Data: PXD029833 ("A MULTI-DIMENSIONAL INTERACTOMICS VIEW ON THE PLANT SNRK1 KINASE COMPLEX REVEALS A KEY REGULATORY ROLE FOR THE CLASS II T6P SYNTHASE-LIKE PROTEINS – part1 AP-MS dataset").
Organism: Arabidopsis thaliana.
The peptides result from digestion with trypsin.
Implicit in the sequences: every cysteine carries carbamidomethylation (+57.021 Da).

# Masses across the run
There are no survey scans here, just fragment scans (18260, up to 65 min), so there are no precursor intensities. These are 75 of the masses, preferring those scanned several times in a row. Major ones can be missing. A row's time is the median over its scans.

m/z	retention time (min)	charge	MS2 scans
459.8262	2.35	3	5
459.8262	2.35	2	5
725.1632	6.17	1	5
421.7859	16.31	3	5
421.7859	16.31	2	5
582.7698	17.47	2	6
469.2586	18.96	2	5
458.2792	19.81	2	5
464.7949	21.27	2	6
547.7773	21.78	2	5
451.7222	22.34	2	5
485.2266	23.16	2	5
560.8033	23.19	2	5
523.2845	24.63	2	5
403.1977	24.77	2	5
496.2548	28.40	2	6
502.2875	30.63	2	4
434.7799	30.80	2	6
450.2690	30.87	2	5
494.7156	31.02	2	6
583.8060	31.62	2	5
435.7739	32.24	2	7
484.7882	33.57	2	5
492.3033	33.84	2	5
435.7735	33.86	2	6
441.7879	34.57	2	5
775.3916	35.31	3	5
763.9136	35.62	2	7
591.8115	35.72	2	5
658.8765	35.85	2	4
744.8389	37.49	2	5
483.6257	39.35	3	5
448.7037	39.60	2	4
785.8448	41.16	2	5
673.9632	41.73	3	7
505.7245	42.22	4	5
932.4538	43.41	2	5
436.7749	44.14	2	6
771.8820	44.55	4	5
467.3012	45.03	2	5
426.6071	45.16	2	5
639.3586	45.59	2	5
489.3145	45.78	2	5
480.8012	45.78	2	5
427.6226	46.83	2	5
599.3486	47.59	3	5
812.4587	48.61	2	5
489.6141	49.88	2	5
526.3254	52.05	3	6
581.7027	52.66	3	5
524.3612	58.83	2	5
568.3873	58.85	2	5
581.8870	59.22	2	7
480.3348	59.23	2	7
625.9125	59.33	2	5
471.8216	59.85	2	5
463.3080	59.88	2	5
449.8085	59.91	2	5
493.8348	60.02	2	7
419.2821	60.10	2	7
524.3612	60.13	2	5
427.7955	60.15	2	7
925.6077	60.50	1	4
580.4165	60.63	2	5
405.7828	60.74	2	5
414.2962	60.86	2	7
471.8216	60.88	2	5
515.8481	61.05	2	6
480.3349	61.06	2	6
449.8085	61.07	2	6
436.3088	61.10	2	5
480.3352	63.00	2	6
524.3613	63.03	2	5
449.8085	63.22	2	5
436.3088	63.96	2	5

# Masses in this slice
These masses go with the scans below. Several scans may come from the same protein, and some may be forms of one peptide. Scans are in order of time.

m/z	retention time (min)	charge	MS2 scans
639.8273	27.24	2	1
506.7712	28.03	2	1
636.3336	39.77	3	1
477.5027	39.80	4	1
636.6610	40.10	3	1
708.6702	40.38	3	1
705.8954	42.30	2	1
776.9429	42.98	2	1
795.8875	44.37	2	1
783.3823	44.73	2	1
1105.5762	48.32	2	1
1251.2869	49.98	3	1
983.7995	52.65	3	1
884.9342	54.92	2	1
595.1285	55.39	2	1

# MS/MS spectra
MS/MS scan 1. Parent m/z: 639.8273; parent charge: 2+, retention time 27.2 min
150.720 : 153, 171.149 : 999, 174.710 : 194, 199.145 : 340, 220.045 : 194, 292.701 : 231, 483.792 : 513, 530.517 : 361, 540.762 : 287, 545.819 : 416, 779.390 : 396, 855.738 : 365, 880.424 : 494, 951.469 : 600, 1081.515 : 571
Best candidate: VVEATYQHFGK
Confidence: fairly high
Not ruled out: none in contention
Interpreted peaks: 171.149 = a2+, 199.145 = b2+, 540.762 = y9++, 779.390 = y6+, 880.424 = y7+, 951.469 = y8+

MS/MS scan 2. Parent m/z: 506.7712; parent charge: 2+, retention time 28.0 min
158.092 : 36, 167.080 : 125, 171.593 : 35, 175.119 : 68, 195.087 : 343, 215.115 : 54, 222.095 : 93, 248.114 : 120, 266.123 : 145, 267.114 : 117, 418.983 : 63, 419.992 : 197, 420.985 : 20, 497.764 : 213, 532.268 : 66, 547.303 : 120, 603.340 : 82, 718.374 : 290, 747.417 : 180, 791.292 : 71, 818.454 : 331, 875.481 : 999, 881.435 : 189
Best candidate: HGASIAIMGR
Confidence: high
Not ruled out: none in contention
Interpreted peaks: 158.092 = y1-NH3+, 175.119 = y1+, 195.087 = b2+, 215.115 = y2-NH3+, 248.114 = b3-H2O+, 266.123 = b3+, 497.764 = precursor-H2O++, 547.303 = y5+, 747.417 = y7+, 818.454 = y8+, 875.481 = y9+

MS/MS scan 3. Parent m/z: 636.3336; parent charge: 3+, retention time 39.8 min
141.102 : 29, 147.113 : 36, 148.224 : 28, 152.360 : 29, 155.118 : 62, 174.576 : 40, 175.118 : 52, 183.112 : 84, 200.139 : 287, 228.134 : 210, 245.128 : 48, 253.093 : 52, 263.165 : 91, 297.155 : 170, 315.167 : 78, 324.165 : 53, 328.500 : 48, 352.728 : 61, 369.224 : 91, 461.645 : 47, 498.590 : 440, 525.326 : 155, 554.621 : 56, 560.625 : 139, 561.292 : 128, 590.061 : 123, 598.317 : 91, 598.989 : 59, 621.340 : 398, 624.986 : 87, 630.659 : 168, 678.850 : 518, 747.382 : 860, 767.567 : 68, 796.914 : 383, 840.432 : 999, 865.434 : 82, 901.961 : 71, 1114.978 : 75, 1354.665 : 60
Best candidate: NLSVHDVFLAGNDRPPR
Confidence: high
Not ruled out: none in contention
Interpreted peaks: 175.118 = y1+, 200.139 = a2+, 228.134 = b2+, 253.093 = int. HD, 263.165 = y4++, 297.155 = b3-H2O+, 315.167 = b3+, 324.165 = int. SVH, 369.224 = y3+, 525.326 = y4+, 560.625 = y15+++, 598.317 = y16+++, 621.340 = y11++, 630.659 = precursor-NH3+++, 678.850 = y12++, 747.382 = y13++, 796.914 = y14++, 840.432 = y15++, 865.434 = y8-NH3+

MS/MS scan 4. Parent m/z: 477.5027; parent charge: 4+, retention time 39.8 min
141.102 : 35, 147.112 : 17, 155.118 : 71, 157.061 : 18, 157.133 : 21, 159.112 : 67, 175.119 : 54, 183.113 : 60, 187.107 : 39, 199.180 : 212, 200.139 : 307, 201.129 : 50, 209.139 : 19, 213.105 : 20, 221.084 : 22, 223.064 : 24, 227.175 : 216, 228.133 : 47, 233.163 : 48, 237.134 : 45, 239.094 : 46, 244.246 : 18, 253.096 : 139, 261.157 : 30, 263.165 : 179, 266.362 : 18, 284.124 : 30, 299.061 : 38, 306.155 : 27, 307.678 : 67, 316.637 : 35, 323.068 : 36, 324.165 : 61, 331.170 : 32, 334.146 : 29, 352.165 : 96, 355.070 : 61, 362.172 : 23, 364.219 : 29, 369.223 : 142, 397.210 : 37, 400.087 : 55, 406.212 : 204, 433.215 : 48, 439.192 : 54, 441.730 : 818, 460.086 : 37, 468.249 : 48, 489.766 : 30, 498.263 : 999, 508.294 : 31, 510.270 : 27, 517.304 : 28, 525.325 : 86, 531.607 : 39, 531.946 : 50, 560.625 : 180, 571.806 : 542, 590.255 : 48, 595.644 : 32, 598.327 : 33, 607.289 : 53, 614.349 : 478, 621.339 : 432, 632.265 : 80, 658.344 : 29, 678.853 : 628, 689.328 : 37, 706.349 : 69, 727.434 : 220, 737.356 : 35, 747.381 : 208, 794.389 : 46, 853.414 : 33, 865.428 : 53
The same neutral mass as scan 3, at another charge and at about the same time. Shared peaks include that scan's y1+, y3+, y4+, y4++, y11++, y12++, y13++ and y15+++.
Best candidate: NLSVHDVFLAGNDRPPR
Confidence: high
Not ruled out: none in contention
Interpreted peaks: 159.112 = int. SV-CO, 175.119 = y1+, 187.107 = int. SV, 200.139 = a2+, 209.139 = int. VH-CO, 228.133 = b2+, 233.163 = int. FL-CO, 237.134 = int. VH, 261.157 = int. FL, 263.165 = y4++, 306.155 = int. SVH-H2O, 324.165 = int. SVH, 362.172 = int. DVF, 369.223 = y3+, 397.210 = b4-NH3+, 406.212 = y7++, 433.215 = y8-NH3++, 439.192 = int. SVHD, 441.730 = y8++, 508.294 = y4-NH3+, 525.325 = y4+, 531.607 = y14+++, 531.946 = y14+++ isotope, 560.625 = y15+++, 571.806 = y10++, 621.339 = y11++, 678.853 = y12++, 747.381 = y13++, 794.389 = y7-NH3+, 865.428 = y8-NH3+

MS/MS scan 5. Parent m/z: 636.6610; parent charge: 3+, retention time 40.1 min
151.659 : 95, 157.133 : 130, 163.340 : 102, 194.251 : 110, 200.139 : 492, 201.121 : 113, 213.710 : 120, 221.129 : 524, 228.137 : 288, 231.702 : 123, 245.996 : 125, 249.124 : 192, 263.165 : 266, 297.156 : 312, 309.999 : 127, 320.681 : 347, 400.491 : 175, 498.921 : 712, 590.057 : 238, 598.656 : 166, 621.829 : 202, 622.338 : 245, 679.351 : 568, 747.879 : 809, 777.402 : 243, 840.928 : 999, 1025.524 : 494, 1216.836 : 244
Relative to scan 4, the neutral mass is about 0.98 Da heavier. Recurring here: that scan's b2+ and y4++. Shifted by that mass, divided by the ion's charge: scan 4's y11++ to 621.829, y12++ to 679.351, y13++ to 747.879.
Best candidate: NLSVHDVFLAGN(deam)DRPPR
Confidence: fairly high
Not ruled out: none in contention
Interpreted peaks: 200.139 = a2+, 228.137 = b2+, 263.165 = y4++, 297.156 = b3-H2O+, 320.681 = y5++, 621.829 = y11++, 622.338 = y5-H2O+, 679.351 = y12++, 747.879 = y13++, 840.928 = y15++, 1025.524 = b9+

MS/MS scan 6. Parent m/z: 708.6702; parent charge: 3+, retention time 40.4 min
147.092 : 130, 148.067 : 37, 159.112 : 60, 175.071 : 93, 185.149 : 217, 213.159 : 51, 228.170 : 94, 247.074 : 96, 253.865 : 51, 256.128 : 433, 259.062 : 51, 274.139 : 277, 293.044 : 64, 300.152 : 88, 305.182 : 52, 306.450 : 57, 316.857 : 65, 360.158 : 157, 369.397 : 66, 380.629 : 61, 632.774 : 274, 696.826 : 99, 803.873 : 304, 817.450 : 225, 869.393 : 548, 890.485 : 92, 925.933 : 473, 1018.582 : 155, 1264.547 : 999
Best candidate: SSVLMDVKPWDDETDMKK
Confidence: fairly high
Not ruled out: none in contention
Interpreted peaks: 175.071 = b2+, 213.159 = int. VL, 228.170 = int. VK, 247.074 = int. MD, 256.128 = b3-H2O+, 274.139 = b3+, 360.158 = int. LMD, 632.774 = y10++, 696.826 = y11++, 803.873 = y13++, 869.393 = y14++, 925.933 = y15++, 1264.547 = y10+

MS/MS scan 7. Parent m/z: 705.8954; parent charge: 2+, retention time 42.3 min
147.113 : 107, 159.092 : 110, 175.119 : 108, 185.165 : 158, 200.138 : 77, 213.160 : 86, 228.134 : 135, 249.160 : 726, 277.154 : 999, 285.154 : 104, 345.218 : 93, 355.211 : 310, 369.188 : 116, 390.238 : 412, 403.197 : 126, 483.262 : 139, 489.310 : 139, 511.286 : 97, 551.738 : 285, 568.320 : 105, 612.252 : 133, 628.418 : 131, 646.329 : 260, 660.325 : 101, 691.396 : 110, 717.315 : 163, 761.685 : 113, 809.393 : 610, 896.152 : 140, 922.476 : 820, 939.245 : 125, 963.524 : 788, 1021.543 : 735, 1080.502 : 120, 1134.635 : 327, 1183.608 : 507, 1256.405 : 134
Best candidate: YLIVLYYQHAK
Confidence: high
Not ruled out: none in contention
Interpreted peaks: 147.113 = y1+, 185.165 = int. IV-CO, 200.138 = y2-H2O+, 213.160 = int. IV, 249.160 = a2+, 277.154 = b2+, 355.211 = y3+, 390.238 = b3+, 483.262 = y4+, 489.310 = b4+, 511.286 = y8++, 646.329 = y5+, 809.393 = y6+, 922.476 = y7+, 1021.543 = y8+, 1134.635 = y9+

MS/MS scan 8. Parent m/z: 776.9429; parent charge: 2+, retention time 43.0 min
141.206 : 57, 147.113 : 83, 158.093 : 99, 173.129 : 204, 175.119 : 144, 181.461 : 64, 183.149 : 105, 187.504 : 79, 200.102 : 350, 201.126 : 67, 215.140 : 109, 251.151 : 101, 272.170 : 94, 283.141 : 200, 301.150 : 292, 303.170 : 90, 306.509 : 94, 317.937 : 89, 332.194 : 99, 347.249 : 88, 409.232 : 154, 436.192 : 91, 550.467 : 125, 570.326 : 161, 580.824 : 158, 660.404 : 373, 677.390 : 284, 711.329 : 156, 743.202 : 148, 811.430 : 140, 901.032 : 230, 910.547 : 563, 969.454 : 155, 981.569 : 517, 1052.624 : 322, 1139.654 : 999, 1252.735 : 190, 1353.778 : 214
Best candidate: AQTLSAAHISALLTR
Confidence: high
Not ruled out: none in contention
Interpreted peaks: 158.093 = y1-NH3+, 175.119 = y1+, 200.102 = b2+, 215.140 = int. TL, 251.151 = int. HI, 283.141 = b3-H2O+, 301.150 = b3+, 570.326 = y11++, 660.404 = y6+, 677.390 = y13++, 910.547 = y8+, 981.569 = y9+, 1052.624 = y10+, 1139.654 = y11+, 1252.735 = y12+, 1353.778 = y13+

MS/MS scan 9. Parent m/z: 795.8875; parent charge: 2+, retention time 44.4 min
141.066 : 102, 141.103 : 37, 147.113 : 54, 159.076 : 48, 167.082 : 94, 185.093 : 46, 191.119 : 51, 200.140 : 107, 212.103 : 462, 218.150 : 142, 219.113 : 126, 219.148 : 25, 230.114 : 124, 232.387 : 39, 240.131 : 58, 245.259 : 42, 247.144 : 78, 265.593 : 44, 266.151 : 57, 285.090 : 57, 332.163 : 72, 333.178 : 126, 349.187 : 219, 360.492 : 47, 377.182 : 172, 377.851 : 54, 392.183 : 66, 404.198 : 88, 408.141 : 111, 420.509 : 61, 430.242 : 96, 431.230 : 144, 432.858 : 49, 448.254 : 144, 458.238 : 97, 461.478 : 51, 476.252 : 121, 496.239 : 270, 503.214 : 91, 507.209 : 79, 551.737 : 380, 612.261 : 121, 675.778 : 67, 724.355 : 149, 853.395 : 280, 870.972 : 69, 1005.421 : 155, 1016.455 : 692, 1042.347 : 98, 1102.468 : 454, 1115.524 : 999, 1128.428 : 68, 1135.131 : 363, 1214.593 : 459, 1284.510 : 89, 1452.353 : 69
Best candidate: GTAFVVYEDIYDAK
Confidence: high
Not ruled out: none in contention
Interpreted peaks: 141.066 = b2-H2O+, 147.113 = y1+, 159.076 = b2+, 191.119 = int. AF-CO, 200.140 = y2-H2O+, 212.103 = b3-H2O+, 218.150 = y2+, 219.113 = int. AF, 219.148 = int. FV-CO, 230.114 = b3+, 247.144 = int. FV, 333.178 = y3+, 349.187 = a4+, 377.182 = b4+, 392.183 = int. VYE, 408.141 = int. YED, 448.254 = a5+, 458.238 = b5-H2O+, 476.252 = b5+, 496.239 = y4+, 507.209 = int. VYED, 724.355 = y6+, 853.395 = y7+, 1016.455 = y8+, 1115.524 = y9+, 1214.593 = y10+

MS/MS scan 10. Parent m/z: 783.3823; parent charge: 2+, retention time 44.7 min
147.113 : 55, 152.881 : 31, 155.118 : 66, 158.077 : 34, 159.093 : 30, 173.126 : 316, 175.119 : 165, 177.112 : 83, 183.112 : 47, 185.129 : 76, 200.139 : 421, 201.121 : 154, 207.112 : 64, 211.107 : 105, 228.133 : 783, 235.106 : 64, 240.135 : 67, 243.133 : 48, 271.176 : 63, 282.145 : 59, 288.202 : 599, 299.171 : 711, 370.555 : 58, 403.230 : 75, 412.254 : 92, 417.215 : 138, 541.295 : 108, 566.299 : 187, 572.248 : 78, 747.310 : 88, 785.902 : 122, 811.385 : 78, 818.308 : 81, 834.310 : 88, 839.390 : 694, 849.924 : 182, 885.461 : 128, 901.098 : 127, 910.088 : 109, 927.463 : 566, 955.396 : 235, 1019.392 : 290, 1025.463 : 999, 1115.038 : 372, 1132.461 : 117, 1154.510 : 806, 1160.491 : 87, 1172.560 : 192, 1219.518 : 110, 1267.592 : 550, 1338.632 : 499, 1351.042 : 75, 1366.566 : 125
Best candidate: NLALEWGTDYDIR
Confidence: high
Not ruled out: none in contention
Interpreted peaks: 159.093 = W immonium, 175.119 = y1+, 185.129 = int. LA, 200.139 = a2+, 211.107 = b2-NH3+, 228.133 = b2+, 243.133 = int. LE, 271.176 = a3+, 282.145 = b3-NH3+, 288.202 = y2+, 299.171 = b3+, 403.230 = y3+, 412.254 = b4+, 541.295 = b5+, 566.299 = y4+, 839.390 = y7+, 1025.463 = y8+, 1154.510 = y9+, 1267.592 = y10+, 1338.632 = y11+

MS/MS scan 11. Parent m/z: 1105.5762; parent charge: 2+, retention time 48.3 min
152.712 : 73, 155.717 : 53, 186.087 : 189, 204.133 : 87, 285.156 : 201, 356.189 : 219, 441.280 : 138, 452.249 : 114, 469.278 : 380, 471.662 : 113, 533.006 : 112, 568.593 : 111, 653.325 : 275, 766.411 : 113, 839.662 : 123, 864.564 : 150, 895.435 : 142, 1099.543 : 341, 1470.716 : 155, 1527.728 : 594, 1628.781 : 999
Best candidate: GQVALITGGGSGIGFEISSQFGK
Confidence: high
Not ruled out: none in contention
Interpreted peaks: 186.087 = b2+, 204.133 = y2+, 285.156 = b3+, 356.189 = b4+, 441.280 = a5+, 452.249 = b5-NH3+, 469.278 = b5+, 653.325 = y6+, 766.411 = y7+, 895.435 = y8+, 1099.543 = y10+, 1470.716 = y15+, 1527.728 = y16+, 1628.781 = y17+

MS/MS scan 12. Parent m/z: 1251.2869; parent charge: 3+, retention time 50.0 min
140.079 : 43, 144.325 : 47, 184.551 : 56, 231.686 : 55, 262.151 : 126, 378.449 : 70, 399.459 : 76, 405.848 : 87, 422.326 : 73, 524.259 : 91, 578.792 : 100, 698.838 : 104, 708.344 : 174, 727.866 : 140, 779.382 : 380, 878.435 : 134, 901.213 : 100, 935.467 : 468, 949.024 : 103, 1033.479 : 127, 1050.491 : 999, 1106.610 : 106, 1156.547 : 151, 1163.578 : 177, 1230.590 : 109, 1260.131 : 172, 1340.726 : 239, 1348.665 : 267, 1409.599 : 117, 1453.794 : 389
Best candidate: AIPEPSRLESFLITNQVSNFCGQIN(deam)GVAGQNFSR
Confidence: fairly high
Not ruled out: none in contention
Interpreted peaks: 262.151 = y2+, 708.344 = y6+, 779.382 = y7+, 878.435 = y8+, 935.467 = y9+, 1033.479 = y10-NH3+, 1050.491 = y10+, 1163.578 = y11+, 1340.726 = b12+, 1348.665 = y13+, 1453.794 = b13+

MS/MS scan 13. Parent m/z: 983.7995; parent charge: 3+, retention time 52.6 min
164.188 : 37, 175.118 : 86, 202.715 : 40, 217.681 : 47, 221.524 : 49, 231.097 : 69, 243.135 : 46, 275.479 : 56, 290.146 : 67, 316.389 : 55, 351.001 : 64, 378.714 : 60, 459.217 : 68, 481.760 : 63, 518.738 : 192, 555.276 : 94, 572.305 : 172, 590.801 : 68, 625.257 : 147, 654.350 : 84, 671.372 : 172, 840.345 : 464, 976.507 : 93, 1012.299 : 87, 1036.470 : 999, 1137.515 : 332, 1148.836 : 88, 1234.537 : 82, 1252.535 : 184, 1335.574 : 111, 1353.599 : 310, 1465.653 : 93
Best candidate: VSNSALVSAFM(ox)TELETDTPVSQGDYDR as its M+1 isotope
Confidence: fairly high
Not ruled out: none in contention
Interpreted peaks: 175.118 = y1+, 231.097 = int. TE, 243.135 = int. EL, 290.146 = y2+, 459.217 = b5+, 518.738 = y9++, 555.276 = b6-NH3+, 572.305 = b6+, 625.257 = y5+, 654.350 = b7-NH3+, 671.372 = b7+, 840.345 = y7+, 976.507 = b10+, 1036.470 = y9+, 1137.515 = y10+, 1234.537 = y11-H2O+, 1252.535 = y11+, 1335.574 = y12-H2O+, 1353.599 = y12+

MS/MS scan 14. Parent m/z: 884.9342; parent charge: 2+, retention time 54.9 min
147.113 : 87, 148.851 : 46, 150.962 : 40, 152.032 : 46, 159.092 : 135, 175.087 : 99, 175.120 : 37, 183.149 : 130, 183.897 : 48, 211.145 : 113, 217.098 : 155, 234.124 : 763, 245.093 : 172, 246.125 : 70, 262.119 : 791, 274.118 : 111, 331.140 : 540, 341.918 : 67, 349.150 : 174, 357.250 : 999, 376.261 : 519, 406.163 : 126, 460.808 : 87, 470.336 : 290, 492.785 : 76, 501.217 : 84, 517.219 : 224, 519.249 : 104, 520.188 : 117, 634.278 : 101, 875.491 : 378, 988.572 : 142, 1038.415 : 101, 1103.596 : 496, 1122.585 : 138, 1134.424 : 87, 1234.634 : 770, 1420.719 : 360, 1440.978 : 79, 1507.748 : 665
Best candidate: NFSWMDIFEEIPIK
Confidence: high
Not ruled out: none in contention
Interpreted peaks: 147.113 = y1+, 159.092 = W immonium, 183.149 = int. IP-CO, 211.145 = int. IP, 234.124 = a2+, 245.093 = b2-NH3+, 246.125 = int. SW-CO, 262.119 = b2+, 274.118 = int. SW, 331.140 = b3-H2O+, 349.150 = b3+, 357.250 = y3+, 406.163 = int. FEE, 470.336 = y4+, 517.219 = b4-H2O+, 519.249 = int. IFEE, 520.188 = int. SWMD, 875.491 = y7+, 988.572 = y8+, 1103.596 = y9+, 1234.634 = y10+, 1420.719 = y11+, 1507.748 = y12+

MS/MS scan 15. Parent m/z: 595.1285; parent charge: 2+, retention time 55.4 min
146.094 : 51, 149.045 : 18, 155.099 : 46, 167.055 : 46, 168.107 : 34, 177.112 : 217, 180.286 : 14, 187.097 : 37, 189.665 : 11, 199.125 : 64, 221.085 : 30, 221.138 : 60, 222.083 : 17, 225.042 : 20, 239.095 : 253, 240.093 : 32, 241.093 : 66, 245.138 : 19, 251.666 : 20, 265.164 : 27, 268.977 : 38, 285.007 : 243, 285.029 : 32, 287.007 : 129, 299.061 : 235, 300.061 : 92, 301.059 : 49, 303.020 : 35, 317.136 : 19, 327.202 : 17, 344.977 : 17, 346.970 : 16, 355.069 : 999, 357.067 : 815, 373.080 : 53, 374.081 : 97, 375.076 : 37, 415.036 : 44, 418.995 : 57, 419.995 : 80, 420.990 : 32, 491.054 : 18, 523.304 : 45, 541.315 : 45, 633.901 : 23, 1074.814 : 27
Best candidate: unidentified

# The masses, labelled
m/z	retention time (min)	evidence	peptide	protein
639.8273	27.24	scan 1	VVEATYQHFGK	a variant or close relative of At3g12800
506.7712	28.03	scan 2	HGASIAIMGR	At3g12800
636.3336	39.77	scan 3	NLSVHDVFLAGNDRPPR	O3L3
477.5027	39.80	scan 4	NLSVHDVFLAGNDRPPR	O3L3
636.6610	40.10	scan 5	NLSVHDVFLAGN(deam)DRPPR	O3L3
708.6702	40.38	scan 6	SSVLMDVKPWDDETDMKK	At5g19510
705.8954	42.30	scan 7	YLIVLYYQHAK	At5g12190
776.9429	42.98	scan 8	AQTLSAAHISALLTR	O3L3
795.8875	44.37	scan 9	GTAFVVYEDIYDAK	At5g12190
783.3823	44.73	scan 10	NLALEWGTDYDIR	At3g12800
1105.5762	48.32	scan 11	GQVALITGGGSGIGFEISSQFGK	At3g12800
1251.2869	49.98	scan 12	AIPEPSRLESFLITNQVSNFCGQIN(deam)GVAGQNFSR	TIF3H1
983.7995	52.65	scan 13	VSNSALVSAFM(ox)TELETDTPVSQGDYDR as its M+1 isotope	TIF3H1
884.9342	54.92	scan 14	NFSWMDIFEEIPIK	TIF3H1
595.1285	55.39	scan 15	not assigned	-

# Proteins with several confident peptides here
- Scans 1, 2, 10 and 11: 4 peptides of Peroxisomal 2,4-dienoyl-CoA reductase [(3E)-enoyl-CoA-producing] (At3g12800, Q9LTV6) or of its close relatives.
- Scans 3, 4, 5 and 8: 2 peptides of Protein OXIDATIVE STRESS 3 LIKE 3 (O3L3, Q29PZ2). These scans cover residues 115-131 and 141-155 of its 156 residues.
- Scans 7 and 9: 2 peptides of Splicing factor 3B subunit 6-like protein (At5g12190, Q9FMP4). These scans cover residues 58-71 and 86-96 of its 124 residues.
- Scans 12, 13 and 14: 3 peptides of Eukaryotic translation initiation factor 3 subunit H (TIF3H1, Q9C5Z2). These scans cover residues 176-216 and 294-327 of its 337 residues.